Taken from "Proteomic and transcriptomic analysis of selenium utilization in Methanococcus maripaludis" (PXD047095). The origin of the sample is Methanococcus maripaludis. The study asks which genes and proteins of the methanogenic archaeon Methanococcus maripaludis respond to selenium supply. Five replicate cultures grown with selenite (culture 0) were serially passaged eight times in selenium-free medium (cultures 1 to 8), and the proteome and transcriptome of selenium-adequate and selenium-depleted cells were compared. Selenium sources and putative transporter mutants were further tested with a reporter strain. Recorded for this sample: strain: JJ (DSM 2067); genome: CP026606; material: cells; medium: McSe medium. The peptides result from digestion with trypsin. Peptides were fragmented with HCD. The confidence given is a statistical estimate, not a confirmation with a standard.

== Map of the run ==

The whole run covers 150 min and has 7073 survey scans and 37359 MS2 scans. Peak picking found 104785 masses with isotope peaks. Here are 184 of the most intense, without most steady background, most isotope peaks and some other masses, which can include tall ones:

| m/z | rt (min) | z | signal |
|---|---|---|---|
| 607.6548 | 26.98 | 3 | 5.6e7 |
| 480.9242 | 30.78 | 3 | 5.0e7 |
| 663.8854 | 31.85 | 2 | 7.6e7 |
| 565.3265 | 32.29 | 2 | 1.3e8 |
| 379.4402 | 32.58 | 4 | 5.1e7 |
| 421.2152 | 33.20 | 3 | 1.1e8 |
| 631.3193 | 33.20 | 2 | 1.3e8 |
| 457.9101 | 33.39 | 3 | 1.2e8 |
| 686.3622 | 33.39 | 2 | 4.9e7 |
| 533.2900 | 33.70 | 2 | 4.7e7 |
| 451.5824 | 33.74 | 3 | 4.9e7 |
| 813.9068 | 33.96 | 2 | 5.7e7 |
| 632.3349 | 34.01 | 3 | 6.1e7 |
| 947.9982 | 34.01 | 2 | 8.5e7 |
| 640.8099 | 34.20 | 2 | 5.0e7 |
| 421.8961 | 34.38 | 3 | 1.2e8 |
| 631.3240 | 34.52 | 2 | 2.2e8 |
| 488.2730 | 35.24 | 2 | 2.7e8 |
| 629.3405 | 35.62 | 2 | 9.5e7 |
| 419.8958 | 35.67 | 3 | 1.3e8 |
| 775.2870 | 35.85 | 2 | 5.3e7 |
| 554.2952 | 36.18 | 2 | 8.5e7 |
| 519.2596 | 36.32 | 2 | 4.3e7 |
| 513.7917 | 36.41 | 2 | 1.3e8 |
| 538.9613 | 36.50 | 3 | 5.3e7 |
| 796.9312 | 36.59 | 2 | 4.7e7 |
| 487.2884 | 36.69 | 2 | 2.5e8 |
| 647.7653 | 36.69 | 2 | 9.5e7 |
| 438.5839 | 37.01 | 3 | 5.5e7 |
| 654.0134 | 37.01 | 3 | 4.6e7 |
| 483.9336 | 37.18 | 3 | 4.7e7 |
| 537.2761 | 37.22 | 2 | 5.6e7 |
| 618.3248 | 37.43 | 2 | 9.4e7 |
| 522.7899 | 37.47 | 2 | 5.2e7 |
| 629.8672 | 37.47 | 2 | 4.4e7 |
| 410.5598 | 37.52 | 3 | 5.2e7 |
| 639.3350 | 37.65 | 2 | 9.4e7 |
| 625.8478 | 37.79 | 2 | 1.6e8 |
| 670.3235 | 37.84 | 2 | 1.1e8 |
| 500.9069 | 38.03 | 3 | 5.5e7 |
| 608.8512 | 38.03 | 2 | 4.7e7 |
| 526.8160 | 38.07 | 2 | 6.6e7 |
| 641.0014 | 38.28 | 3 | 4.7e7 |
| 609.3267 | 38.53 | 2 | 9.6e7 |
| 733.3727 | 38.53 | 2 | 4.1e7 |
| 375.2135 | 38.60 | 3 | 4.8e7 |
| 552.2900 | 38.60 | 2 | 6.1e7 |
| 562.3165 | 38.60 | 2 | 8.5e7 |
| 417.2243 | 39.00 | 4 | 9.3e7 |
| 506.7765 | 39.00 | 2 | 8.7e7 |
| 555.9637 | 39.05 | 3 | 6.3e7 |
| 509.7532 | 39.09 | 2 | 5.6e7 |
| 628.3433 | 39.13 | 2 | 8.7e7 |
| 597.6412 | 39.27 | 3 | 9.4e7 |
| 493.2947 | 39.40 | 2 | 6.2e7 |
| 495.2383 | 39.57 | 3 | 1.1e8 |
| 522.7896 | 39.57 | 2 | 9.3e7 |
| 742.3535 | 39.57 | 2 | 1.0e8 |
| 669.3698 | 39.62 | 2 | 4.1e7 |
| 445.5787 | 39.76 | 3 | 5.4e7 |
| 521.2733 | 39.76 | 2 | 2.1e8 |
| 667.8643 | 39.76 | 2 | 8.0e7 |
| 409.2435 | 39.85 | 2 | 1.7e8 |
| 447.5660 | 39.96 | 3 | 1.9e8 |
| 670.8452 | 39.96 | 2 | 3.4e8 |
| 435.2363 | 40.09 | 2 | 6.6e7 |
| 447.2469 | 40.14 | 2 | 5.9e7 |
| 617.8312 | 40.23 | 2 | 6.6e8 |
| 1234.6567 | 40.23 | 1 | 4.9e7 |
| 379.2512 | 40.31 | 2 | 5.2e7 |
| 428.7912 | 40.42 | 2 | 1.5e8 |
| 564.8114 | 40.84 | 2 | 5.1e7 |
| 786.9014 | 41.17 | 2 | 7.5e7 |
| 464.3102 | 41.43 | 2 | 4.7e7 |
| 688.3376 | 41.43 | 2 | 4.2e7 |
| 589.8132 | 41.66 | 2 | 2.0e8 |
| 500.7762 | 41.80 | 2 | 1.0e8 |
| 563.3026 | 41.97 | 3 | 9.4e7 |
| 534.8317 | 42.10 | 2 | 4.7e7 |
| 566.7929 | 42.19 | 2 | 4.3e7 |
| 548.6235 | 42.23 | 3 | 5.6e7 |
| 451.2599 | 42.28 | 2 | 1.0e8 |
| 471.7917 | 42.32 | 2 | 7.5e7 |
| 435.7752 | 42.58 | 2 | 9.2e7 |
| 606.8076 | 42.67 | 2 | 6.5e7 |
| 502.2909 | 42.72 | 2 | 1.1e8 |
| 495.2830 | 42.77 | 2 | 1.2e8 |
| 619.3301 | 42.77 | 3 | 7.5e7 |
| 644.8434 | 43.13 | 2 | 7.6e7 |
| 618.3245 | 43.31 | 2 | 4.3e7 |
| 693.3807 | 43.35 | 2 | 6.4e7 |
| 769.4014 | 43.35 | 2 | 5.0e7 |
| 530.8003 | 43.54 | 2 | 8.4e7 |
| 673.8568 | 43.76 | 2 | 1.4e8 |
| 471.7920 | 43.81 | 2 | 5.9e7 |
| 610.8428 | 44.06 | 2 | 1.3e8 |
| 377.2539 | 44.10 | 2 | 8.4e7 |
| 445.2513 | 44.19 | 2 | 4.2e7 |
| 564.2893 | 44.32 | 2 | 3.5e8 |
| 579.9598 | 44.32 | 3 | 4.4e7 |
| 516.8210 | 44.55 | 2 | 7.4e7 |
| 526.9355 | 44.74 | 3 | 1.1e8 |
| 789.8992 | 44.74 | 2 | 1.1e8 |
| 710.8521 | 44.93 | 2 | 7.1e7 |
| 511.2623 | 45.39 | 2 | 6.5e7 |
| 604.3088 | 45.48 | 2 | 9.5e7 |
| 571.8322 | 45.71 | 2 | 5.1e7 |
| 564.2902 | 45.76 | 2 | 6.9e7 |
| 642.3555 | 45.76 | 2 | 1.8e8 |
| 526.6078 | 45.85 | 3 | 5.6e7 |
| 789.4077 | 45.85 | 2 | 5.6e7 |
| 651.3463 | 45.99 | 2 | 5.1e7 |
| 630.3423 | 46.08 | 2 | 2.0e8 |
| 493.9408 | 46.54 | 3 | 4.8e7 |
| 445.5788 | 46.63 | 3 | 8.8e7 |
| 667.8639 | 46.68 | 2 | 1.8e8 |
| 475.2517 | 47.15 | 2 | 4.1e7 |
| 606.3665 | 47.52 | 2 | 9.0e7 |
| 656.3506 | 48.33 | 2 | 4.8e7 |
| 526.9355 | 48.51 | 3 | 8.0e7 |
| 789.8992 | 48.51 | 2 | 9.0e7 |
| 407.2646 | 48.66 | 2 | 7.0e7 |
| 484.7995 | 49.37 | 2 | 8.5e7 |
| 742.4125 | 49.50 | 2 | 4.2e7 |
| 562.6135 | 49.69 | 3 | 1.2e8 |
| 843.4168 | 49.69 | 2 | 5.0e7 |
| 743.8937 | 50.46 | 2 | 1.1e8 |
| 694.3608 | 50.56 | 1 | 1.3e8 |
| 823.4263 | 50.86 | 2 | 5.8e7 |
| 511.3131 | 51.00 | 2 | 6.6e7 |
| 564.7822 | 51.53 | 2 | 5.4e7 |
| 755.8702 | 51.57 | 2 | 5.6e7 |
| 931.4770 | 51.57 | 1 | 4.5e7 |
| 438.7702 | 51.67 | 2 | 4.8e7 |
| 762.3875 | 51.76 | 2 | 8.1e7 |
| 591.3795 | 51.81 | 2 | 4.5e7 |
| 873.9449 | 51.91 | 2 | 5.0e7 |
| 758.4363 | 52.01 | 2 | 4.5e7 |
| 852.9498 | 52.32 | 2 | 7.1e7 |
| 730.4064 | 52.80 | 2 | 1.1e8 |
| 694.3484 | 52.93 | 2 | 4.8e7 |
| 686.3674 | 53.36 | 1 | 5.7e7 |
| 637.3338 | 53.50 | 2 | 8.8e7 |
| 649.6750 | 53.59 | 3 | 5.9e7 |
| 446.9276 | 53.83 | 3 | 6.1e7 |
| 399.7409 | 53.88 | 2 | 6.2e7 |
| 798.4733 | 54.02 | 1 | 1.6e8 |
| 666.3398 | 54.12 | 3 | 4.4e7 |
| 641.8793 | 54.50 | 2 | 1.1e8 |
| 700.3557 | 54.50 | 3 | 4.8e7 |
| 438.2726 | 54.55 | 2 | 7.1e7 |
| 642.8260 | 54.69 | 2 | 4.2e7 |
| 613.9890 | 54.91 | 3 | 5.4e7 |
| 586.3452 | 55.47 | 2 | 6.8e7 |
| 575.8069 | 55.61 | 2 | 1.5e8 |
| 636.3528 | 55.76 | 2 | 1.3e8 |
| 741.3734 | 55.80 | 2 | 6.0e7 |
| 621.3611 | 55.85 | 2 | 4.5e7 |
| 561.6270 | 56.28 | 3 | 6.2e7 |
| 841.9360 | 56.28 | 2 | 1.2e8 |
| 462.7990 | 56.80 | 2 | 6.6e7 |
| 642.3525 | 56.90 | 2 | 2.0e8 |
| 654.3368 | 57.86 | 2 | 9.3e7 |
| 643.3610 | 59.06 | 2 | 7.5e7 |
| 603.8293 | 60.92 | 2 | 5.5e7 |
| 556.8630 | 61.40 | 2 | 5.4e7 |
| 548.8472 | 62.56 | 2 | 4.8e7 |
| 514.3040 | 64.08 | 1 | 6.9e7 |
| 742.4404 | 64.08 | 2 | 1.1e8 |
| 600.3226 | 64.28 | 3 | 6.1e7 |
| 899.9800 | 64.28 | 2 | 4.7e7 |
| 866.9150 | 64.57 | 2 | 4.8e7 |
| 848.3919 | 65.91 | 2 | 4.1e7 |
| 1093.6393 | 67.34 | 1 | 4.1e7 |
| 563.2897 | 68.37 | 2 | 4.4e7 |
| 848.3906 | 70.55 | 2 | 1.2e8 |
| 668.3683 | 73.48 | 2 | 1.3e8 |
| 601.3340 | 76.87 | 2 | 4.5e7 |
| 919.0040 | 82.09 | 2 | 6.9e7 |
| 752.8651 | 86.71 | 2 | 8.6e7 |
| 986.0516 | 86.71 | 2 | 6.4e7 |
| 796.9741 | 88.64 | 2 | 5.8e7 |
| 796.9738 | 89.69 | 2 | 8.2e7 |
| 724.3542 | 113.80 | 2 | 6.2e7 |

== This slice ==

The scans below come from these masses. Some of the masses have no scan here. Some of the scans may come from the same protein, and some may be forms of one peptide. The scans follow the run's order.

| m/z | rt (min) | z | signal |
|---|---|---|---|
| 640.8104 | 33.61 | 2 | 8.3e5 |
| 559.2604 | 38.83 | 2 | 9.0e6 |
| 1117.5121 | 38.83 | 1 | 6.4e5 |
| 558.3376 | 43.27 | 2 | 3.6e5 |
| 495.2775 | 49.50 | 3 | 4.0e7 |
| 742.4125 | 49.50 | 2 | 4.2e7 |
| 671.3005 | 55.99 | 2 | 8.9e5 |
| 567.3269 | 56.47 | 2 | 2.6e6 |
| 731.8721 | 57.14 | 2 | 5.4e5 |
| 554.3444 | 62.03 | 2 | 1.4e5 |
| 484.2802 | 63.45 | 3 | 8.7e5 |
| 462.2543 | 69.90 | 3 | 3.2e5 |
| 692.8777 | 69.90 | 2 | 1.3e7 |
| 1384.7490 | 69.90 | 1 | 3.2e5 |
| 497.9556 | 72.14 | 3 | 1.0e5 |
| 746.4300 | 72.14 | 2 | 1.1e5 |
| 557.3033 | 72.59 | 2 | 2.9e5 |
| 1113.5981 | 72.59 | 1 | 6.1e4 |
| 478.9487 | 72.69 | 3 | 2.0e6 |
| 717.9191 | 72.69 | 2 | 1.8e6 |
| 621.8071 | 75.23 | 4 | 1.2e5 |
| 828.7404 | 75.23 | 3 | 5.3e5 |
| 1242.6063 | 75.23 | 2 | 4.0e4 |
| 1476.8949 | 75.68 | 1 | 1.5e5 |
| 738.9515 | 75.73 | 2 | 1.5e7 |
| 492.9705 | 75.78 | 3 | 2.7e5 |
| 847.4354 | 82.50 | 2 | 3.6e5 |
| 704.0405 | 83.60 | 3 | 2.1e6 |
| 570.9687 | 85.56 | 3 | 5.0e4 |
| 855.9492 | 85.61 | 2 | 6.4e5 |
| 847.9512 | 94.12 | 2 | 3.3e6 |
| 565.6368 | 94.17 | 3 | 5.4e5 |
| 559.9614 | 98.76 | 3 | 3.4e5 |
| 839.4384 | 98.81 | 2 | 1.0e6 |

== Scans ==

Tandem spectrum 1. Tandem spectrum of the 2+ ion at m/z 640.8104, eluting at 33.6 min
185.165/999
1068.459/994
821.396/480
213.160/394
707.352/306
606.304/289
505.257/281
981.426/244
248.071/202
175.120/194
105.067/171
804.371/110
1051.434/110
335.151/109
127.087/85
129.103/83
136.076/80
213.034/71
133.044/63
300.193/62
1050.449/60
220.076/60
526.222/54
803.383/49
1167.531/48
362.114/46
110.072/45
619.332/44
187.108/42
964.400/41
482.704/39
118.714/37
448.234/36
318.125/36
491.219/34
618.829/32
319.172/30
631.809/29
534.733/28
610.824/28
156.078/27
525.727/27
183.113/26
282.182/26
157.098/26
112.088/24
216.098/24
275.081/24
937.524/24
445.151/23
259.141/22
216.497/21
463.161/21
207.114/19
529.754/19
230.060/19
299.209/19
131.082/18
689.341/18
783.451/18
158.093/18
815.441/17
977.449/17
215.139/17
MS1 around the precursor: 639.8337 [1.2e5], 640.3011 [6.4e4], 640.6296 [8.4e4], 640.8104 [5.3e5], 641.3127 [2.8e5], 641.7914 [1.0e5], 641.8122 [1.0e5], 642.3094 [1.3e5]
Explained peaks:
175.120	y1
335.151	y2
448.234	y3
505.257	y4
606.304	y5
707.352	y6
821.396	y7
981.426	y8
491.219	y8 2+
1068.459	y9
534.733	y9 2+
1167.531	y10
213.160	b2
300.193	b3
158.093	y1-NH3
318.125	y2-NH3
689.341	y6-H2O
803.383	y7-H2O
804.371	y7-NH3
964.400	y8-NH3
482.704	y8-NH3 2+
1050.449	y9-H2O
1051.434	y9-NH3
525.727	y9-H2O 2+
526.222	y9-NH3 2+
282.182	b3-H2O
185.165	a2
631.809	p-H2O 2+
187.108	int. VS
216.098	int. NT
220.076	int. SC(cam)-CO
230.060	int. SC(cam)-H2O
248.071	int. SC(cam)
275.081	int. C(cam)N
362.114	int. SC(cam)N
463.161	int. SC(cam)NT
112.088	imm R-NH3
133.044	imm C(cam)
Ranked matches:
1. LVSC(cam)NTTGLC(cam)R	99%

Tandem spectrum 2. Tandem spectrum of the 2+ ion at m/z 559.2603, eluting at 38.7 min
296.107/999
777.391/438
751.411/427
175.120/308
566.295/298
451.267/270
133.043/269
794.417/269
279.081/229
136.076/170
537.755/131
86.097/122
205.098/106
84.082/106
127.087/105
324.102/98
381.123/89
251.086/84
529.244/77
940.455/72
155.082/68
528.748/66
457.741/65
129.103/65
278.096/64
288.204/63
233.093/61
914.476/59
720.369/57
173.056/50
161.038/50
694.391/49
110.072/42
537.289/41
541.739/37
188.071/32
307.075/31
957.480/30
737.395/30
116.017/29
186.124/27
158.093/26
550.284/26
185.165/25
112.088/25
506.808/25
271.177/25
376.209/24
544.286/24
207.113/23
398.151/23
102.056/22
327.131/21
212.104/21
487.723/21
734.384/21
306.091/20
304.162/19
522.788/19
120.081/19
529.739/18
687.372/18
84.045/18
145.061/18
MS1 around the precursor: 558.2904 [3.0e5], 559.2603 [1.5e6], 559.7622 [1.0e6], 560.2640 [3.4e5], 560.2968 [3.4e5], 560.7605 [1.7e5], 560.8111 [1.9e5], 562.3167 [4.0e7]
Explained peaks:
175.120	y1
288.204	y2
451.267	y3
566.295	y4
737.395	y5
794.417	y6
957.480	y7
324.102	b2
381.123	b3
158.093	y1-NH3
271.177	y2-NH3
720.369	y5-NH3
777.391	y6-NH3
940.455	y7-NH3
306.091	b2-H2O
133.043	a1
296.107	a2
86.097	imm L/I
112.088	imm R-NH3
136.076	imm Y
Ranked matches:
1. C(cam)YGK(carb)DYIR	90%

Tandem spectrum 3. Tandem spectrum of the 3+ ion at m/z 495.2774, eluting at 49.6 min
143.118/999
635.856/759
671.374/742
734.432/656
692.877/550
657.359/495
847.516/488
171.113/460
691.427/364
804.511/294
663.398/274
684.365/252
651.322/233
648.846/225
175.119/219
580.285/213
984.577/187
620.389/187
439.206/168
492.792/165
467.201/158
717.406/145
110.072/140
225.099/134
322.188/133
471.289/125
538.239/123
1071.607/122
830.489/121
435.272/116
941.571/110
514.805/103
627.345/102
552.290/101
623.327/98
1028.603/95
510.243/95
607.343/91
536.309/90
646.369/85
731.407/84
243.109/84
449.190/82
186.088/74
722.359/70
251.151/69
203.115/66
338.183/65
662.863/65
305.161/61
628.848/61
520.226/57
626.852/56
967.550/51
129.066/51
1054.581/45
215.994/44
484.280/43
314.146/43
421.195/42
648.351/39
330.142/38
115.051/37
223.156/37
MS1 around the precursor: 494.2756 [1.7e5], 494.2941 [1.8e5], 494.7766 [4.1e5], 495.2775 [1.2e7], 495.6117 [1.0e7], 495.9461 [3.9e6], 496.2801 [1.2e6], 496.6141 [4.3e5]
Explained peaks:
175.119	y1
322.188	y2
435.272	y3
663.398	y5
734.432	y6
847.516	y7
984.577	y8
492.792	y8 2+
1071.607	y9
536.309	y9 2+
628.848	y11 2+
657.359	y12 2+
692.877	y13 2+
171.113	b2
305.161	y2-NH3
646.369	y5-NH3
717.406	y6-NH3
830.489	y7-NH3
967.550	y8-NH3
484.280	y8-NH3 2+
1054.581	y9-NH3
648.351	y12-H2O 2+
648.846	y12-NH3 2+
684.365	y13-NH3 2+
143.118	a2
115.051	int. GG
129.066	int. AG
186.088	int. GQ
223.156	int. HL-CO
225.099	int. SH
243.109	int. GGQ
251.151	int. HL
314.146	int. AGGQ
330.142	int. GGQS
338.183	int. SHL
110.072	imm H
Ranked matches:
1. VAGGQSHLAGK(carb)IFR	80%

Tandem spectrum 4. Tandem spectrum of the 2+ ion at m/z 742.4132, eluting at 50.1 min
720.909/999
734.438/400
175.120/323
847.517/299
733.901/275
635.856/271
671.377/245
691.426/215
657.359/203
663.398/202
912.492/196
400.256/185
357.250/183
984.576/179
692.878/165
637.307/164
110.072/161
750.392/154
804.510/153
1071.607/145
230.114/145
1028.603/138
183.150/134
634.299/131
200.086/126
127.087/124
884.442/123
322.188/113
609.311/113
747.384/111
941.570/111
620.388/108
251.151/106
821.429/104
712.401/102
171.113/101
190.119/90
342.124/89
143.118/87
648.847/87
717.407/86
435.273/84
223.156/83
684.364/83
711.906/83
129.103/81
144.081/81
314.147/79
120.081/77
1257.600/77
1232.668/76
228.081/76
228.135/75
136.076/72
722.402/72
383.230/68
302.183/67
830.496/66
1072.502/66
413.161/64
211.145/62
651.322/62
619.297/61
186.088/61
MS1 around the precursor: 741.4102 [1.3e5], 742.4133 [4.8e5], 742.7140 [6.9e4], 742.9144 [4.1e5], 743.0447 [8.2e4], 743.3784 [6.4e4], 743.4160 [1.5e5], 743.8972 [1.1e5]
Explained peaks:
175.120	y1
322.188	y2
435.273	y3
663.398	y5
734.438	y6
847.517	y7
984.576	y8
1071.607	y9
657.359	y12 2+
692.878	y13 2+
171.113	b2
228.135	b3
637.307	b7
750.392	b8
821.429	b9
717.407	y6-NH3
830.496	y7-NH3
648.847	y12-NH3 2+
684.364	y13-NH3 2+
619.297	b7-H2O
143.118	a2
609.311	a7
722.402	a8
733.901	p-NH3 2+
186.088	int. GQ
223.156	int. HL-CO
251.151	int. HL
314.147	int. AGGQ
110.072	imm H
120.081	imm F
Ranked matches:
1. VAGGQSHLAGK(carb)IFR	90%

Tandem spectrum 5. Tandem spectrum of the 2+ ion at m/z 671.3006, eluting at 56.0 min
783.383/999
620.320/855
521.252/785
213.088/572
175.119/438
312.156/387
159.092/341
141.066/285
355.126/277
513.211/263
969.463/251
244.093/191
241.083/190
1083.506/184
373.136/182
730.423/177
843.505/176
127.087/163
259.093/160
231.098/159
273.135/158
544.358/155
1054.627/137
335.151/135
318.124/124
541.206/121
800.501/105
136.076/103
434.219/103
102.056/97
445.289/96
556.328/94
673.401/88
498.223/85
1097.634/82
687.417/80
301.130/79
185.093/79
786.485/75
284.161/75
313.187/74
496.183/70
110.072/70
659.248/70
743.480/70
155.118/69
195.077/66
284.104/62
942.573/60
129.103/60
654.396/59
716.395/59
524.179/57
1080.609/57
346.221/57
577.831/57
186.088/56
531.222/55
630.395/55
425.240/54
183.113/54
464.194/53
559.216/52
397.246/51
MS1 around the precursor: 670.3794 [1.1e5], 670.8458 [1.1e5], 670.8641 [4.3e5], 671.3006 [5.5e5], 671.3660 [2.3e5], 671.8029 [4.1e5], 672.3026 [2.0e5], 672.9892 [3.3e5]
Explained peaks:
175.119	y1
335.151	y2
434.219	y3
521.252	y4
620.320	y5
783.383	y6
969.463	y7
1083.506	y8
259.093	b2
373.136	b3
559.216	b4
318.124	y2-NH3
241.083	b2-H2O
355.126	b3-H2O
541.206	b4-H2O
102.056	a1
231.098	a2
531.222	a4
244.093	int. EN
273.135	int. NW-CO
301.130	int. NW
464.194	int. NWY
136.076	imm Y
159.092	imm W
Ranked matches:
1. EENWYVSVC(cam)R	99%

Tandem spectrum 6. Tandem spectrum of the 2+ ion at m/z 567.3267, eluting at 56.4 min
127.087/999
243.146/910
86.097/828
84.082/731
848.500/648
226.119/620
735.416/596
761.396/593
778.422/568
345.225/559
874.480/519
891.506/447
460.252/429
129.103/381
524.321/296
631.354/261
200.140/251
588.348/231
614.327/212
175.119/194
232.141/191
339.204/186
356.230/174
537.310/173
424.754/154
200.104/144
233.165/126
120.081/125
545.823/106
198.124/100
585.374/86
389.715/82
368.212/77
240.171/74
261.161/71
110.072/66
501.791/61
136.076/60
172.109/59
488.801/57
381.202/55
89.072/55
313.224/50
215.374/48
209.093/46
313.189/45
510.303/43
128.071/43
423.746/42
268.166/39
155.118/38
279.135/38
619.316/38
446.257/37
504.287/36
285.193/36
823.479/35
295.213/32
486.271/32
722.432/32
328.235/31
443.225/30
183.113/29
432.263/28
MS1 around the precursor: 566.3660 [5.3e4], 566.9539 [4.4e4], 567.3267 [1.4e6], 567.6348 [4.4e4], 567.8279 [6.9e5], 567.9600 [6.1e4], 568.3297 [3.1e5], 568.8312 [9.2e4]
Explained peaks:
175.119	y1
232.141	y2
891.506	y8
446.257	y8 2+
510.303	y9 2+
243.146	b2
588.348	b5
874.480	y8-NH3
501.791	y9-NH3 2+
226.119	b2-NH3
84.082	imm K-NH3
86.097	imm L/I
120.081	imm F
Ranked matches:
1. NKVFVNISGR	70%

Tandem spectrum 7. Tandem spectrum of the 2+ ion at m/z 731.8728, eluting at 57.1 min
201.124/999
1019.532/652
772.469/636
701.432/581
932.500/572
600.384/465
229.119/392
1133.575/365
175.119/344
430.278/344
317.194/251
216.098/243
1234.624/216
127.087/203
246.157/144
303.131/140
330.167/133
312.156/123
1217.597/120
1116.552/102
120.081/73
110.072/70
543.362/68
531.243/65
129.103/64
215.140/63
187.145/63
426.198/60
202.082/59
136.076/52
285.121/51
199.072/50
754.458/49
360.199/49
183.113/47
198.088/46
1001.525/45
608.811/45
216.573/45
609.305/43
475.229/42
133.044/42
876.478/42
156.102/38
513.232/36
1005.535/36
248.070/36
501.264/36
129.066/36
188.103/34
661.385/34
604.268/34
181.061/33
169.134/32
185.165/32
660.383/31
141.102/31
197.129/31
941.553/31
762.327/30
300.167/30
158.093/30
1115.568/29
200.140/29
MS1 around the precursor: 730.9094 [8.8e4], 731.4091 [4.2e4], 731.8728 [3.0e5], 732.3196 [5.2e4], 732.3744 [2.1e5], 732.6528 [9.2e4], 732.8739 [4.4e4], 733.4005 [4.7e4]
Explained peaks:
175.119	y1
246.157	y2
317.194	y3
430.278	y4
543.362	y5
600.384	y6
701.432	y7
772.469	y8
932.500	y9
1019.532	y10
1133.575	y11
1234.624	y12
229.119	b2
330.167	b3
531.243	b5
1217.597	b12
158.093	y1-NH3
300.167	y3-NH3
754.458	y8-H2O
1001.525	y10-H2O
501.264	y10-H2O 2+
1115.568	y11-H2O
1116.552	y11-NH3
608.811	y12-H2O 2+
609.305	y12-NH3 2+
312.156	b3-H2O
426.198	b4-H2O
513.232	b5-H2O
201.124	a2
187.145	int. IT-CO
188.103	int. TN-CO
197.129	int. IT-H2O
198.088	int. TN-H2O
202.082	int. NS
215.140	int. IT
216.098	int. TN
248.070	int. SC(cam)
285.121	int. TNS-H2O
303.131	int. TNS
133.044	imm C(cam)
Ranked matches:
1. DITNSC(cam)ATGILAAR	99%

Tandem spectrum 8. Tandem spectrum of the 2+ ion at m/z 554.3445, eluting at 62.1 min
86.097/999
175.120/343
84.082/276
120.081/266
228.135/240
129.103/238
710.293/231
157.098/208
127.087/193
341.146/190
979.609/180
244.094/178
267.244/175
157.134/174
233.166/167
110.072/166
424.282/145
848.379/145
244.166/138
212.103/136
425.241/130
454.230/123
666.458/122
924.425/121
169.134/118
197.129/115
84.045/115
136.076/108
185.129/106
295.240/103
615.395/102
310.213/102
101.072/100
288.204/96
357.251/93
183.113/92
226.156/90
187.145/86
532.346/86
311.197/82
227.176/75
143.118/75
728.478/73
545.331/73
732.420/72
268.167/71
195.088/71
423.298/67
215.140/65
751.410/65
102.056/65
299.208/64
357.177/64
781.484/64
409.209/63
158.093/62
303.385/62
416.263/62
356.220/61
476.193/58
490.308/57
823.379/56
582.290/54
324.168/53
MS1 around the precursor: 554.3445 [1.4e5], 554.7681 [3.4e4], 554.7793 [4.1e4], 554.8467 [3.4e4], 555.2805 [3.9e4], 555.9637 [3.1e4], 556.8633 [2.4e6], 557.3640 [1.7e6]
Explained peaks:
244.166	y2
357.251	y3
666.458	y6
781.484	y7
157.098	b2
228.135	b3
226.156	y2-H2O
129.103	a2
310.213	int. PLV
423.298	int. PLVI
425.241	int. VDPL
84.082	imm K-NH3
86.097	imm L/I
Ranked matches:
1. VGAVDPLVIPK	99%

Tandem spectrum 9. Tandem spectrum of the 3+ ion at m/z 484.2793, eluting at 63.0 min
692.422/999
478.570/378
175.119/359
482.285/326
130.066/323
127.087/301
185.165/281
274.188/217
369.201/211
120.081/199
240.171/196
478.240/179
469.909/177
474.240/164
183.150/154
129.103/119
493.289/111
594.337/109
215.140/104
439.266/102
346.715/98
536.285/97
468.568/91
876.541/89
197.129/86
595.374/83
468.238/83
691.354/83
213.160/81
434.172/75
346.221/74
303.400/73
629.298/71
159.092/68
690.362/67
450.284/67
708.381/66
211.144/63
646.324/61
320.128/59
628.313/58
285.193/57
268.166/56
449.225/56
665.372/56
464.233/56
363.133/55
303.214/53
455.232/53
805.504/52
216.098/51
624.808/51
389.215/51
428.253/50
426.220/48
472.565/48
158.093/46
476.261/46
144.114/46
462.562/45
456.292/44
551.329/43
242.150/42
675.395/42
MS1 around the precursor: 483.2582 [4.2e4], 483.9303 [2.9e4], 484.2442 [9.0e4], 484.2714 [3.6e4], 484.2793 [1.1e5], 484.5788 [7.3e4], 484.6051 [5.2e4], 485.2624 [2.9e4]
Explained peaks:
175.119	y1
369.201	y3
482.285	y4
595.374	y5
692.422	y6
346.715	y6 2+
805.504	y7
876.541	y8
213.160	b2
428.253	b4
646.324	b6
158.093	y1-NH3
675.395	y6-NH3
628.313	b6-H2O
629.298	b6-NH3
185.165	a2
320.128	int. TM(ox)A
363.133	int. NTM(ox)
434.172	int. NTM(ox)A
Ranked matches:
1. VLNTM(ox)ALPIIGHR	99%

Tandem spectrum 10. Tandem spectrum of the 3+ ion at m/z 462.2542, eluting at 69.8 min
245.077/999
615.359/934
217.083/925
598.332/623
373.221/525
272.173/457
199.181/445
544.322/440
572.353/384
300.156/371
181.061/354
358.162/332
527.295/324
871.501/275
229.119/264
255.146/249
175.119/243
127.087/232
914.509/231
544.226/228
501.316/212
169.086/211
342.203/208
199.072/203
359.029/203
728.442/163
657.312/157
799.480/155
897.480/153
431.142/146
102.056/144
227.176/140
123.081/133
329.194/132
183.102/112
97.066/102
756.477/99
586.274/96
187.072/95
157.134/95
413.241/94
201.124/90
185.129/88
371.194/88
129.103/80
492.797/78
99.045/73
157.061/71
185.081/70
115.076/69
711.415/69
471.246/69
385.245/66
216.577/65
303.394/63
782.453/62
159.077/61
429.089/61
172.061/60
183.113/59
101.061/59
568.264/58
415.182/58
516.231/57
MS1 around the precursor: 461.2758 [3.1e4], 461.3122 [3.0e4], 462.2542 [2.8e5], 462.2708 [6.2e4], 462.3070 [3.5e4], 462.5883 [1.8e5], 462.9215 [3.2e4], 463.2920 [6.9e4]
Explained peaks:
175.119	y1
272.173	y2
373.221	y3
544.322	y4
615.359	y5
728.442	y6
799.480	y7
914.509	y8
245.077	b2
358.162	b3
471.246	b4
586.274	b5
657.312	b6
255.146	y2-NH3
527.295	y4-NH3
598.332	y5-NH3
711.415	y6-NH3
782.453	y7-NH3
897.480	y8-NH3
568.264	b5-H2O
217.083	a2
157.134	int. AL-CO
159.077	int. DA-CO
185.129	int. AL
187.072	int. DA
199.181	int. II-CO
201.124	int. ID-CO
227.176	int. II
229.119	int. ID
300.156	int. IDA
342.203	int. IID
371.194	int. DALA
413.241	int. IIDA
102.056	imm E
Ranked matches:
1. DEIIDALAK(carb)TPR	90%

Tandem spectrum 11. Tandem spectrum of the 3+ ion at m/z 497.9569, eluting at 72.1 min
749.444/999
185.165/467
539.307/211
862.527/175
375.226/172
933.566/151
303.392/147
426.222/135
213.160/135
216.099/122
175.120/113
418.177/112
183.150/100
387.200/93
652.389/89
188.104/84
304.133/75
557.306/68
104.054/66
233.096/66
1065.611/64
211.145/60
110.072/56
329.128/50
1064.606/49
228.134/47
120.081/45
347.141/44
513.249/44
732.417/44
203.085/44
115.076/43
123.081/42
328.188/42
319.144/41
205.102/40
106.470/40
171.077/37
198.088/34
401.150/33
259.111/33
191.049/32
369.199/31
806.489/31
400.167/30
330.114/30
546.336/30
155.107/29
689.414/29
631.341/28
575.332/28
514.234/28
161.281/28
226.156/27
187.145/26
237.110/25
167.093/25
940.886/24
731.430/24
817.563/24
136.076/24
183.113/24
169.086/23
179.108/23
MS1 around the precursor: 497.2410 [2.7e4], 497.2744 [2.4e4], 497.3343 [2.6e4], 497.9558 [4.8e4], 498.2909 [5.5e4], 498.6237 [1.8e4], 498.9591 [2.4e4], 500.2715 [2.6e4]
Explained peaks:
175.120	y1
369.199	y2
426.222	y3
539.307	y4
652.389	y5
749.444	y6
375.226	y6 2+
862.527	y7
933.566	y8
1064.606	y9
213.160	b2
205.102	y3-NH3 2+
732.417	y6-NH3
631.341	y11-H2O 2+
185.165	a2
183.150	int. LP-CO
188.104	int. NT-CO
198.088	int. NT-H2O
203.085	int. MA
211.145	int. LP
216.099	int. NT
228.134	int. LN
233.096	int. TM
304.133	int. TMA
329.128	int. NTM-H2O
347.141	int. NTM
418.177	int. NTMA
575.332	int. PIIGH(cam)
104.054	imm M
110.072	imm H
1065.611	y9 iso1
Ranked matches:
1. VLNTMALPIIGH(cam)R	90%

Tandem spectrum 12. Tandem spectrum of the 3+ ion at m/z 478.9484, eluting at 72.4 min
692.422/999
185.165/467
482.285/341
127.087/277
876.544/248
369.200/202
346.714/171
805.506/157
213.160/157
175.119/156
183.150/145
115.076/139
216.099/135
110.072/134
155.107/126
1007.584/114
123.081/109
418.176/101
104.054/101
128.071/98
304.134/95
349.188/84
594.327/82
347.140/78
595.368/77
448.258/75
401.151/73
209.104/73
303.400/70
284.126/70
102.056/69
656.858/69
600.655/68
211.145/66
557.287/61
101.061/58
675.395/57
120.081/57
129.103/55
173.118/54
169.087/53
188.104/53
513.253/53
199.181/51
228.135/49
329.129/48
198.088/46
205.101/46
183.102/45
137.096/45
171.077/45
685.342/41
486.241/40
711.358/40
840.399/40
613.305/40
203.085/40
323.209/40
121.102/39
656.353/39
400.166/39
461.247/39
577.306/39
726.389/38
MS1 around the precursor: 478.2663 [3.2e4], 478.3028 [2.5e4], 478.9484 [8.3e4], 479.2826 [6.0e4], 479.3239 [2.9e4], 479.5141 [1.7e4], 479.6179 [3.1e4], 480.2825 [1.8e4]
Relative to scan 11, the neutral mass is about 57.03 Da lighter. Recurring here: that scan's b2 and y1. Shifted by that mass, divided by the ion's charge: that scan's y3 to 369.200, y4 to 482.285, y5 to 595.368, y6 to 692.422, y6 2+ to 346.714.
Explained peaks:
175.119	y1
369.200	y3
482.285	y4
595.368	y5
692.422	y6
346.714	y6 2+
805.506	y7
876.544	y8
1007.584	y9
213.160	b2
675.395	y6-NH3
613.305	b6-NH3
726.389	b7-NH3
185.165	a2
183.150	int. LP-CO
188.104	int. NT-CO
198.088	int. NT-H2O
203.085	int. MA
211.145	int. LP
216.099	int. NT
228.135	int. LN
304.134	int. TMA
329.129	int. NTM-H2O
347.140	int. NTM
418.176	int. NTMA
104.054	imm M
110.072	imm H
Ranked matches:
1. VLNTMALPIIGHR	99%

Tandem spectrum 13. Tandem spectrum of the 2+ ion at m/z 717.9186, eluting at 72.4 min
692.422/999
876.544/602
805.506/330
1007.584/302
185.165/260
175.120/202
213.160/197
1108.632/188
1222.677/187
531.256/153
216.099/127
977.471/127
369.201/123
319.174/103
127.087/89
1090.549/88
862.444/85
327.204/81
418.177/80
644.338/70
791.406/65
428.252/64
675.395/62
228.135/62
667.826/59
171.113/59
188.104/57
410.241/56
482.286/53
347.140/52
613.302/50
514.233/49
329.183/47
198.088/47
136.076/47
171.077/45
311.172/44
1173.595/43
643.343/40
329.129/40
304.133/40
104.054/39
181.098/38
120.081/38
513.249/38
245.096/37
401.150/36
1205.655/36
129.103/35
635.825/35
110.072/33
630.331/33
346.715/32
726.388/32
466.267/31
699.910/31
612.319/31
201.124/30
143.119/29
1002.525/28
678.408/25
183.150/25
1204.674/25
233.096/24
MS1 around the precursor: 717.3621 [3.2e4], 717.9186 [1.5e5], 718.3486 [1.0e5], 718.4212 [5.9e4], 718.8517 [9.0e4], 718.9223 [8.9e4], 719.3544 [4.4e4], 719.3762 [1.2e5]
The same neutral mass as scan 12, at another charge and at about the same time. Shared peaks include that scan's y1, y3, y4, y6, y6 2+, y7, y8 and y9.
Explained peaks:
175.120	y1
369.201	y3
482.286	y4
692.422	y6
346.715	y6 2+
805.506	y7
876.544	y8
1007.584	y9
1108.632	y10
1222.677	y11
213.160	b2
327.204	b3
428.252	b4
630.331	b6
675.395	y6-NH3
1204.674	y11-H2O
1205.655	y11-NH3
410.241	b4-H2O
612.319	b6-H2O
613.302	b6-NH3
726.388	b7-NH3
185.165	a2
143.119	int. IG-CO
171.113	int. IG
188.104	int. NT-CO
198.088	int. NT-H2O
216.099	int. NT
228.135	int. LN
233.096	int. TM
304.133	int. TMA
311.172	int. LNT-H2O
329.129	int. NTM-H2O
329.183	int. LNT
347.140	int. NTM
418.177	int. NTMA
104.054	imm M
110.072	imm H
Ranked matches:
1. VLNTMALPIIGHR	99%

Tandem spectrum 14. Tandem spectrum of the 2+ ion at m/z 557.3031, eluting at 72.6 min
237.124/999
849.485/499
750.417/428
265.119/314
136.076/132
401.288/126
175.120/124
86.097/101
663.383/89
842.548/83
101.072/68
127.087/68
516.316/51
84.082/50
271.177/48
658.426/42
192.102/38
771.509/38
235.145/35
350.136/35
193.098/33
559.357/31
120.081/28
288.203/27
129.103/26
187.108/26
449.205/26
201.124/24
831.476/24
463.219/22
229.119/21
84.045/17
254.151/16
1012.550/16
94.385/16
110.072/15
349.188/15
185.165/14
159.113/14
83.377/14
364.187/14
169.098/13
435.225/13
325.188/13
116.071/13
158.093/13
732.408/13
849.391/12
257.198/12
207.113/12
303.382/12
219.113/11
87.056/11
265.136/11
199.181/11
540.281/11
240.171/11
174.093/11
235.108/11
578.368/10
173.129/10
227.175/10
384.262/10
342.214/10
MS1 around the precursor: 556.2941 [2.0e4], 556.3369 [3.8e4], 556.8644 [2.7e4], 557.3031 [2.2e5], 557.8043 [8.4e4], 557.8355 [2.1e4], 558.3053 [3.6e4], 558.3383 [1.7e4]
Explained peaks:
175.120	y1
288.203	y2
401.288	y3
516.316	y4
663.383	y5
750.417	y6
849.485	y7
1012.550	y8
265.119	b2
364.187	b3
158.093	y1-NH3
271.177	y2-NH3
384.262	y3-NH3
732.408	y6-H2O
831.476	y7-H2O
237.124	a2
159.113	int. VS-CO
169.098	int. VS-H2O
187.108	int. VS
199.181	int. II-CO
201.124	int. DI-CO
207.113	int. SF-CO
227.175	int. II
229.119	int. DI
235.108	int. SF
350.136	int. SFD
449.205	int. VSFD
463.219	int. SFDI
86.097	imm L/I
120.081	imm F
136.076	imm Y
Ranked matches:
1. TYVSFDIIR	99%

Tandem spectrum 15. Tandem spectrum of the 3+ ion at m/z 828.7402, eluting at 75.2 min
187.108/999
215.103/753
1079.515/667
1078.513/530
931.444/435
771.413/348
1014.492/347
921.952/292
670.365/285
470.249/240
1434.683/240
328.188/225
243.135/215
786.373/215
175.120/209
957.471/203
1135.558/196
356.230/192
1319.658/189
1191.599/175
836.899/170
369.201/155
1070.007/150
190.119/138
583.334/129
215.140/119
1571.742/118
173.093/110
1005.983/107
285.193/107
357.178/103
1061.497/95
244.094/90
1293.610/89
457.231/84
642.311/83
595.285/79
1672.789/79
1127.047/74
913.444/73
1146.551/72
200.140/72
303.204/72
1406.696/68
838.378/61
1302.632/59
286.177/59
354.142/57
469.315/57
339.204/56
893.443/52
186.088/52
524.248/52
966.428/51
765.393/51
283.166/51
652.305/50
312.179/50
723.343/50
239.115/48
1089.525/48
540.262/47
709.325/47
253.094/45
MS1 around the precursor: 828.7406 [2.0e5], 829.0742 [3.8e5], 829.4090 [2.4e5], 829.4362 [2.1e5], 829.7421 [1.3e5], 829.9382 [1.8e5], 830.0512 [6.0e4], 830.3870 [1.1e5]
Explained peaks:
175.120	y1
312.179	y2
369.201	y3
470.249	y4
583.334	y5
670.365	y6
771.413	y7
931.444	y8
1078.513	y9
1191.599	y10
1319.658	y11
1434.683	y12
1571.742	y13
786.373	y13 2+
1672.789	y14
836.899	y14 2+
893.443	y15 2+
921.952	y16 2+
957.471	y17 2+
1014.492	y18 2+
1135.558	y20 2+
215.103	b2
328.188	b3
457.231	b4
642.311	b6
1293.610	b12
1406.696	b13
283.166	y5-H2O 2+
1302.632	y11-NH3
709.325	y12-NH3 2+
1005.983	y18-NH3 2+
1070.007	y19-H2O 2+
1127.047	y20-NH3 2+
1146.551	b21-H2O 2+
187.108	a2
186.088	int. NA
215.140	int. LT
239.115	int. TH
243.135	int. LE
244.094	int. EN
253.094	int. HD
354.142	int. THD
357.178	int. LEN
1079.515	y9 iso1
Ranked matches:
1. DVLENAGLTHDQIFC(cam)TSLTGHR	99%

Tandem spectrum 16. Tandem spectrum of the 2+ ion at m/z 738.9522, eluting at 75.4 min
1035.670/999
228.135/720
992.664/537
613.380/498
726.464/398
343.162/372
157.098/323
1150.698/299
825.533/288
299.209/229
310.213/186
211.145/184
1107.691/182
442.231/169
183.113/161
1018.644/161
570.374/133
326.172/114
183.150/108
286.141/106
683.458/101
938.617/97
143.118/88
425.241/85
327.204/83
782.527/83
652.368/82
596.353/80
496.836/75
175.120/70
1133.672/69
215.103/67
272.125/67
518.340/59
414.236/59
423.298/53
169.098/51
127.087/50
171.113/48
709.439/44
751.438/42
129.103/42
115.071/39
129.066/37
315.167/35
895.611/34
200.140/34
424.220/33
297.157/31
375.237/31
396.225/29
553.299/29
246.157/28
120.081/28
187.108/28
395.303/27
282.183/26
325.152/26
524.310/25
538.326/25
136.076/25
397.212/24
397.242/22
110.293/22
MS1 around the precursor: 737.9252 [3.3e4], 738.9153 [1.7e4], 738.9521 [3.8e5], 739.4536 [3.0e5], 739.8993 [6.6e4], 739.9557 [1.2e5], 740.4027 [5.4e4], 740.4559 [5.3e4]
Against scan 8, this peptide measures about 369.22 Da heavier. Recurring here: that scan's b2 and b3. Moved by the same mass: that scan's y2 to 613.380 (y5 here), y3 to 726.464 (y6 here), y6 to 1035.670 (y9 here), y7 to 1150.698 (y10 here).
Explained peaks:
175.120	y1
246.157	y2
613.380	y5
726.464	y6
825.533	y7
938.617	y8
1035.670	y9
518.340	y9 2+
1150.698	y10
157.098	b2
228.135	b3
327.204	b4
442.231	b5
652.368	b7
751.438	b8
596.353	y5-NH3
709.439	y6-NH3
1018.644	y9-NH3
1133.672	y10-NH3
424.220	b5-H2O
129.103	a2
200.140	a3
299.209	a4
414.236	a5
129.066	int. GA
143.118	int. AV-CO
171.113	int. AV
183.150	int. PL-CO
187.108	int. VD-CO
211.145	int. PL
215.103	int. VD
286.141	int. AVD
310.213	int. PLV
326.172	int. DPL
343.162	int. GAVD
423.298	int. PLVI
425.241	int. VDPL
Ranked matches:
1. VGAVDPLVIPK(carb)VAR	90%

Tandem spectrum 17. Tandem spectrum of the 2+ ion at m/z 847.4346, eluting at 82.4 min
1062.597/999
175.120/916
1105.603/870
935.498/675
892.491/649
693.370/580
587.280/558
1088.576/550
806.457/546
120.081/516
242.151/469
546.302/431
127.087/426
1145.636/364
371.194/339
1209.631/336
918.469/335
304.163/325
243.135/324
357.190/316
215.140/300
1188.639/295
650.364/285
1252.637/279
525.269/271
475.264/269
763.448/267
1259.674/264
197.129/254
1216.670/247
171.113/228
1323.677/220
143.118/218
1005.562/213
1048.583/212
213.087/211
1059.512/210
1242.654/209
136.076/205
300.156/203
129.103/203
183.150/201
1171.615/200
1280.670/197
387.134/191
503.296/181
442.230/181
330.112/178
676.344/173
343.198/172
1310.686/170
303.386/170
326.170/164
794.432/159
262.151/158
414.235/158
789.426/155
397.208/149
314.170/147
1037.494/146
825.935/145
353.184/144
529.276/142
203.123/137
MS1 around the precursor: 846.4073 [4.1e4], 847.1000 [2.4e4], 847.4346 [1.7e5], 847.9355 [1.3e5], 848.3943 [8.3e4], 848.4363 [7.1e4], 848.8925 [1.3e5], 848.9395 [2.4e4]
Explained peaks:
175.120	y1
304.163	y2
475.264	y3
546.302	y4
693.370	y5
806.457	y6
935.498	y7
1048.583	y8
1105.603	y9
1252.637	y10
1323.677	y11
242.151	b3
371.194	b4
442.230	b5
529.276	y4-NH3
676.344	y5-NH3
789.426	y6-NH3
918.469	y7-NH3
1088.576	y9-NH3
1188.639	y10-CH4SO
1259.674	y11-CH4SO
353.184	b4-H2O
525.269	b6-CH4SO
343.198	a4
414.235	a5
143.118	int. GL-CO
171.113	int. GL
215.140	int. LE-CO
243.135	int. LE
300.156	int. GLE
314.170	int. LEA
503.296	int. LFAK(carb)
120.081	imm F
Ranked matches:
1. AGLEAM(ox)GLELFAK(carb)ER	90%

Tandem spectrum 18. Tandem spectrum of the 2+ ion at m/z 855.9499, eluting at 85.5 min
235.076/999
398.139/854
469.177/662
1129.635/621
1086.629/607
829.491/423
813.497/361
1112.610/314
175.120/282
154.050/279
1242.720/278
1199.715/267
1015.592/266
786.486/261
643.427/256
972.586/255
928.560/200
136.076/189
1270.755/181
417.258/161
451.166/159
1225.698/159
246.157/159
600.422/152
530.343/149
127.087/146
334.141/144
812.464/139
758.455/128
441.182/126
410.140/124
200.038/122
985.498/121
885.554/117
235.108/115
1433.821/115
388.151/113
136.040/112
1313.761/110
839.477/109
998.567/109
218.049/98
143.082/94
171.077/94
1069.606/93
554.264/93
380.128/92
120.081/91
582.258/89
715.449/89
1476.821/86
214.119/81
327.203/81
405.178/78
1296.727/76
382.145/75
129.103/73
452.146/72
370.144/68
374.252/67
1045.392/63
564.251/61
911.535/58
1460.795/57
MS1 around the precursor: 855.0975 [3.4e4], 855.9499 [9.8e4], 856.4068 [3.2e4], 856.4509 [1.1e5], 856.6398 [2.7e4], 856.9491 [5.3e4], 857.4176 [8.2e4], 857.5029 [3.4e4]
Explained peaks:
175.120	y1
246.157	y2
417.258	y3
530.343	y4
643.427	y5
758.455	y6
829.491	y7
928.560	y8
1015.592	y9
1129.635	y10
1242.720	y11
1313.761	y12
1476.821	y13
235.076	b2
398.139	b3
469.177	b4
582.258	b5
812.464	y7-NH3
911.535	y8-NH3
998.567	y9-NH3
1112.610	y10-NH3
1225.698	y11-NH3
1296.727	y12-NH3
171.077	b2-CH4SO
334.141	b3-CH4SO
380.128	b3-H2O
405.178	b4-CH4SO
451.166	b4-H2O
564.251	b5-H2O
370.144	a3
441.182	a4
554.264	a5
235.108	int. YA
382.145	int. M(ox)YA
136.076	imm Y
Ranked matches:
1. SM(ox)YAINSVADILK(carb)AR	90%

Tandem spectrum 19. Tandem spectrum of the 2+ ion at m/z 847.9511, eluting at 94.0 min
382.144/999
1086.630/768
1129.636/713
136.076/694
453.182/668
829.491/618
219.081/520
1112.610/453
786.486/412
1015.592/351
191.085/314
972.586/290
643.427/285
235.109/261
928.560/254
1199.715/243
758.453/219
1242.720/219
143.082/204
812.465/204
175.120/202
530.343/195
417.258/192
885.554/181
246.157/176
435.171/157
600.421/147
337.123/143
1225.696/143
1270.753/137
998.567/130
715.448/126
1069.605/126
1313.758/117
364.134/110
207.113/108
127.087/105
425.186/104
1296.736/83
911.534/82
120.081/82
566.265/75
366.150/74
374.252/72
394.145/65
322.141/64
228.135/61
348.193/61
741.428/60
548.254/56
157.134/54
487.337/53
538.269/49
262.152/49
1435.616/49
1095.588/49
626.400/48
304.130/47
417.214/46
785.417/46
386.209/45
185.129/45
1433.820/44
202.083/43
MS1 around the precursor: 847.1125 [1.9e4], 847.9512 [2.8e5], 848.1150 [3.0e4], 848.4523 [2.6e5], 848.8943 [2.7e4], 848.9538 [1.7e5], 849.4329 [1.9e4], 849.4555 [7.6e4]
Relative to scan 18, this peptide measures about 16.00 Da lighter. The peaks in common include scan 18's y5, y6, y7, y8, y9, y10, y11 and y12. Moved by the same mass: that scan's b2 to 219.081, b3 to 382.144, b4 to 453.182, b5 to 566.265.
Explained peaks:
175.120	y1
246.157	y2
417.258	y3
530.343	y4
643.427	y5
758.453	y6
829.491	y7
928.560	y8
1015.592	y9
1129.636	y10
1242.720	y11
1313.758	y12
219.081	b2
382.144	b3
453.182	b4
566.265	b5
626.400	y5-NH3
741.428	y6-NH3
812.465	y7-NH3
911.534	y8-NH3
998.567	y9-NH3
1112.610	y10-NH3
1225.696	y11-NH3
1296.736	y12-NH3
364.134	b3-H2O
435.171	b4-H2O
548.254	b5-H2O
191.085	a2
425.186	a4
538.269	a5
157.134	int. AI-CO
185.129	int. AI
202.083	int. NS
207.113	int. YA-CO
228.135	int. IN
235.109	int. YA
348.193	int. YAI
366.150	int. MYA
136.076	imm Y
Ranked matches:
1. SMYAINSVADILK(carb)AR	90%

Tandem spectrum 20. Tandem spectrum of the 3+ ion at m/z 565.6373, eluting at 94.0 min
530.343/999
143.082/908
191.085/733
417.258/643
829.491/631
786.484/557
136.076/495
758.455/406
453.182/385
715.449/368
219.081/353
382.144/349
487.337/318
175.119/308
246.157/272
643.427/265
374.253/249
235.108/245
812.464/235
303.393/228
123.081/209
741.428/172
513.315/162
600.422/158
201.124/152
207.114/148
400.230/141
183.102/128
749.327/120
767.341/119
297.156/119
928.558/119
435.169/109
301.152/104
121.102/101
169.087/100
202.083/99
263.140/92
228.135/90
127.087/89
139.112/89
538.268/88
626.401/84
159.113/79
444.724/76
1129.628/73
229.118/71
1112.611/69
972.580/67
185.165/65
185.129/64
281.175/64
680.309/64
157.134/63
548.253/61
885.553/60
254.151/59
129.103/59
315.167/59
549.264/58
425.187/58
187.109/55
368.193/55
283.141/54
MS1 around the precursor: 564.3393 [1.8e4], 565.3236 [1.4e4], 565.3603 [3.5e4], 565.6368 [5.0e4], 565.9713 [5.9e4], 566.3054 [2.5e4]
Same neutral mass as scan 19, in a different charge state and at about the same time. The peaks in common include that scan's y2, y3, y4, y5, y6, y7, y8 and y10.
Explained peaks:
175.119	y1
246.157	y2
417.258	y3
530.343	y4
643.427	y5
758.455	y6
829.491	y7
928.558	y8
1129.628	y10
219.081	b2
382.144	b3
453.182	b4
680.309	b6
767.341	b7
400.230	y3-NH3
513.315	y4-NH3
626.401	y5-NH3
741.428	y6-NH3
812.464	y7-NH3
1112.611	y10-NH3
435.169	b4-H2O
548.253	b5-H2O
749.327	b7-H2O
191.085	a2
425.187	a4
157.134	int. AI-CO
159.113	int. SV-CO
185.129	int. AI
187.109	int. SV
201.124	int. DI-CO
202.083	int. NS
207.114	int. YA-CO
228.135	int. IN
229.118	int. DI
235.108	int. YA
283.141	int. NSV-H2O
297.156	int. INS-H2O
301.152	int. NSV
315.167	int. INS
136.076	imm Y
Ranked matches:
1. SMYAINSVADILK(carb)AR	90%

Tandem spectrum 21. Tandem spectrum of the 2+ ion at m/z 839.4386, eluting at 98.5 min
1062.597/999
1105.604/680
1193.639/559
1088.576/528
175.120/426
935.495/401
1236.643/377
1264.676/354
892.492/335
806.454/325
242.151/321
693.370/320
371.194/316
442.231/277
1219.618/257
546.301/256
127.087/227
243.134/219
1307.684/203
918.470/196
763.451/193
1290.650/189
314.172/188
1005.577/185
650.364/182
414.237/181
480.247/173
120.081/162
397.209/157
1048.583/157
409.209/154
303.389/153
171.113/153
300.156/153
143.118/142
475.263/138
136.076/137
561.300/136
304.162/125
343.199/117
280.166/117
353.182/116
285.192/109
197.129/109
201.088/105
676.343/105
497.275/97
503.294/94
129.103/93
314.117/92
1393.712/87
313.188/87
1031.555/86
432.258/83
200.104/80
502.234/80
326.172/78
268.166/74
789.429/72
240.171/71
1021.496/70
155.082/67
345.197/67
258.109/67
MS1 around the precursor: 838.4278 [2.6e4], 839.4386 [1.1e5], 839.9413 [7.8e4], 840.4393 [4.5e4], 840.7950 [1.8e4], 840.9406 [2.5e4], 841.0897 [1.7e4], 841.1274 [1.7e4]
Relative to scan 17, the neutral mass is about 15.99 Da lighter. Recurring here: that scan's y2, y3, y4, y5, y6, y7, y8 and y9. Shifted by that mass: that scan's y10 to 1236.643, y11 to 1307.684.
Explained peaks:
175.120	y1
304.162	y2
475.263	y3
546.301	y4
693.370	y5
806.454	y6
935.495	y7
1048.583	y8
1105.604	y9
1236.643	y10
1307.684	y11
242.151	b3
371.194	b4
442.231	b5
676.343	y5-NH3
789.429	y6-NH3
918.470	y7-NH3
1031.555	y8-NH3
1088.576	y9-NH3
1219.618	y10-NH3
1290.650	y11-NH3
353.182	b4-H2O
343.199	a4
414.237	a5
143.118	int. GL-CO
171.113	int. GL
201.088	int. EA
243.134	int. LE
300.156	int. GLE
314.172	int. LEA
120.081	imm F
Ranked matches:
1. AGLEAMGLELFAK(carb)ER	85%

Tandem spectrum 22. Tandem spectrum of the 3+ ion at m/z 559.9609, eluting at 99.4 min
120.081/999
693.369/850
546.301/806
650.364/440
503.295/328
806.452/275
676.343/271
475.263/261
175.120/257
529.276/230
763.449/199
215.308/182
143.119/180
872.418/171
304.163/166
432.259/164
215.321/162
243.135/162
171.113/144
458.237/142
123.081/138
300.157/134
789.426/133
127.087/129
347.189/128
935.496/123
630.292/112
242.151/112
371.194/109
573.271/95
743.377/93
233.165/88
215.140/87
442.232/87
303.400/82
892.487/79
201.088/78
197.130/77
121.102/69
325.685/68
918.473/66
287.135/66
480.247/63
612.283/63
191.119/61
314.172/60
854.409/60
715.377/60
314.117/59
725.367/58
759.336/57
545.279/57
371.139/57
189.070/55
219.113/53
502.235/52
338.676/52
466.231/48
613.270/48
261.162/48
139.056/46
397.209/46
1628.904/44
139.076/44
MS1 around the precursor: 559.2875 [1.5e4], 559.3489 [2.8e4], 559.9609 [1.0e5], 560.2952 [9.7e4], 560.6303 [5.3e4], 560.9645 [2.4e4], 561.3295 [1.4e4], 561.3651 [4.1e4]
The same neutral mass as scan 21, in a different charge state. Shared peaks include scan 21's b5, y1, y2, y3, y4, y5, y6 and y7.
Explained peaks:
175.120	y1
304.163	y2
475.263	y3
546.301	y4
693.369	y5
347.189	y5 2+
806.452	y6
935.496	y7
242.151	b3
371.194	b4
442.232	b5
573.271	b6
630.292	b7
743.377	b8
872.418	b9
287.135	y2-NH3
458.237	y3-NH3
529.276	y4-NH3
676.343	y5-NH3
338.676	y5-NH3 2+
789.426	y6-NH3
918.473	y7-NH3
612.283	b7-H2O
725.367	b8-H2O
854.409	b9-H2O
545.279	a6
715.377	a8
143.119	int. GL-CO
171.113	int. GL
189.070	int. MG
191.119	int. FA-CO
201.088	int. EA
215.140	int. LE-CO
219.113	int. FA
233.165	int. LF-CO
243.135	int. LE
261.162	int. LF
300.157	int. GLE
314.172	int. LEA
503.295	int. LFAK(carb)
120.081	imm F
Ranked matches:
1. AGLEAMGLELFAK(carb)ER	90%

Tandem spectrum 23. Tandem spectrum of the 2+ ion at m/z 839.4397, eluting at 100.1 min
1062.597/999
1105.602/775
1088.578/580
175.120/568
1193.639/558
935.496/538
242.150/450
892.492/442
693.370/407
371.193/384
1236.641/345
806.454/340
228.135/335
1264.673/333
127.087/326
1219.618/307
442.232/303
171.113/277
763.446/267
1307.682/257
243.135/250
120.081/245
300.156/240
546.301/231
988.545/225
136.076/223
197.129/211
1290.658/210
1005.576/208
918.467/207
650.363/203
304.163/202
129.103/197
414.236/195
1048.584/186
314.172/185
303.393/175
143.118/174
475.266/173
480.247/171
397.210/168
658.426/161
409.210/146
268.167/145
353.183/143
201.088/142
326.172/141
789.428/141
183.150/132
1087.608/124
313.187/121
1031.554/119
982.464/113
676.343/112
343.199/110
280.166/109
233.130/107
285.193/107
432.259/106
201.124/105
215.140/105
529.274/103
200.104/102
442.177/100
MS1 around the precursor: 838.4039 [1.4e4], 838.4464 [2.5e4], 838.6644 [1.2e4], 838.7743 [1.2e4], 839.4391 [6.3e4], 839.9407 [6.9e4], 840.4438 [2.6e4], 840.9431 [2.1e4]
The same precursor as scan 21, but 2 min later. The peaks in common include that scan's y4, y5, y6, y7, y8, y9, y10 and y11.
Explained peaks:
175.120	y1
304.163	y2
475.266	y3
546.301	y4
693.370	y5
806.454	y6
935.496	y7
1048.584	y8
1105.602	y9
1236.641	y10
1307.682	y11
242.150	b3
371.193	b4
442.232	b5
529.274	y4-NH3
676.343	y5-NH3
789.428	y6-NH3
918.467	y7-NH3
1031.554	y8-NH3
1088.578	y9-NH3
1219.618	y10-NH3
1290.658	y11-NH3
353.183	b4-H2O
343.199	a4
414.236	a5
143.118	int. GL-CO
171.113	int. GL
201.088	int. EA
215.140	int. LE-CO
243.135	int. LE
300.156	int. GLE
314.172	int. LEA
120.081	imm F
Ranked matches:
1. AGLEAMGLELFAK(carb)ER	85%

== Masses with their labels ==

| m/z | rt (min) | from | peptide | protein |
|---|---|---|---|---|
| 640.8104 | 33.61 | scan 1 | LVSC(cam)NTTGLC(cam)R | gap |
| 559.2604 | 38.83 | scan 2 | C(cam)YGK(carb)DYIR | gap |
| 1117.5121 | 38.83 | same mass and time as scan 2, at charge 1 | C(cam)YGK(carb)DYIR | gap |
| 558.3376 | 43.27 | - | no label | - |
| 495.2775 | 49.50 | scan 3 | VAGGQSHLAGK(carb)IFR (uncertain) | Aspartate aminotransferase-like enzyme (A0A7J9NLA8), if the peptide is right |
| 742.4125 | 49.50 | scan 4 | VAGGQSHLAGK(carb)IFR | Aspartate aminotransferase-like enzyme (A0A7J9NLA8) |
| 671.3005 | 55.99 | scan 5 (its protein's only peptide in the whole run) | EENWYVSVC(cam)R | mfnA (rests on one peptide) |
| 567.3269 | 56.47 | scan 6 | NKVFVNISGR (uncertain) | a variant or close relative of Dihydrolipoamide dehydrogenase (A0A2L1CCR9), if the peptide is right |
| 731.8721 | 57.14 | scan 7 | DITNSC(cam)ATGILAAR | Dihydrolipoamide dehydrogenase (A0A2L1CCR9) |
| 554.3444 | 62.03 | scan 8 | VGAVDPLVIPK | mfnB |
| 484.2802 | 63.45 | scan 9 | VLNTM(ox)ALPIIGHR | Aspartate aminotransferase-like enzyme (A0A7J9NLA8) |
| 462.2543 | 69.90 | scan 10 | DEIIDALAK(carb)TPR | gap |
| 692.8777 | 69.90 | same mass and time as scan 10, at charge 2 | DEIIDALAK(carb)TPR | gap |
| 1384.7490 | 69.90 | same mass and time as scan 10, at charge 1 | DEIIDALAK(carb)TPR | gap |
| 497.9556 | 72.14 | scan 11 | VLNTMALPIIGH(cam)R | Aspartate aminotransferase-like enzyme (A0A7J9NLA8) |
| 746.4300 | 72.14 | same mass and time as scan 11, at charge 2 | VLNTMALPIIGH(cam)R | Aspartate aminotransferase-like enzyme (A0A7J9NLA8) |
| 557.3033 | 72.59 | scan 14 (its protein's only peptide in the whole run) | TYVSFDIIR | cysS (rests on one peptide) |
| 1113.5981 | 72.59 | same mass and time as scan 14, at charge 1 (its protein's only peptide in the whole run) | TYVSFDIIR | cysS (rests on one peptide) |
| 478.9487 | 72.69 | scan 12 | VLNTMALPIIGHR | Aspartate aminotransferase-like enzyme (A0A7J9NLA8) |
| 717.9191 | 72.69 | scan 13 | VLNTMALPIIGHR | Aspartate aminotransferase-like enzyme (A0A7J9NLA8) |
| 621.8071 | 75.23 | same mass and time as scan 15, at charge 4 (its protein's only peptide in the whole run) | DVLENAGLTHDQIFC(cam)TSLTGHR | TIR domain-containing protein (A0A2L1C996) (rests on one peptide) |
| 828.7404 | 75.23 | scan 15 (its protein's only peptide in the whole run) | DVLENAGLTHDQIFC(cam)TSLTGHR | TIR domain-containing protein (A0A2L1C996) (rests on one peptide) |
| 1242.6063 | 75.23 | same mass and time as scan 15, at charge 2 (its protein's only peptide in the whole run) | DVLENAGLTHDQIFC(cam)TSLTGHR | TIR domain-containing protein (A0A2L1C996) (rests on one peptide) |
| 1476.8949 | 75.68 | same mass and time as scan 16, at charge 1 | VGAVDPLVIPK(carb)VAR | mfnB |
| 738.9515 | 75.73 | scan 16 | VGAVDPLVIPK(carb)VAR | mfnB |
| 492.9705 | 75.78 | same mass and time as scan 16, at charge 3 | VGAVDPLVIPK(carb)VAR | mfnB |
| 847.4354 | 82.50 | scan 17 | AGLEAM(ox)GLELFAK(carb)ER | Aspartate aminotransferase-like enzyme (A0A7J9NLA8) |
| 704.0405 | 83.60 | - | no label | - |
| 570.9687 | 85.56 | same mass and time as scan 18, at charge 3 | SM(ox)YAINSVADILK(carb)AR | gap |
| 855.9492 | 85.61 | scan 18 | SM(ox)YAINSVADILK(carb)AR | gap |
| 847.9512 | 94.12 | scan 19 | SMYAINSVADILK(carb)AR | gap |
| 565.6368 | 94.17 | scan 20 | SMYAINSVADILK(carb)AR | gap |
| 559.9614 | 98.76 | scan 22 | AGLEAMGLELFAK(carb)ER | Aspartate aminotransferase-like enzyme (A0A7J9NLA8) |
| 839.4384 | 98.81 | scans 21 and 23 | AGLEAMGLELFAK(carb)ER | Aspartate aminotransferase-like enzyme (A0A7J9NLA8) |

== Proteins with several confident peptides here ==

- Scans 1, 2, 10, 18, 19 and 20: 4 peptides of Glyceraldehyde-3-phosphate dehydrogenase (gap, Q6M0E6). These scans cover residues 130-163 and 237-248 of its 340 residues.
- Scans 4, 9, 11, 12, 13, 17, 21, 22 and 23: 3 peptides of Aspartate aminotransferase-like enzyme (HNP88_000399, A0A7J9NLA8). These scans cover residues 22-34, 280-294 and 326-339 of its 382 residues. Scan 3 may belong here too.
- Scans 8 and 16: 2 peptides of (5-formylfuran-3-yl)methyl phosphate synthase (mfnB, Q6LZC1). These scans cover residues 128-141 of its 236 residues.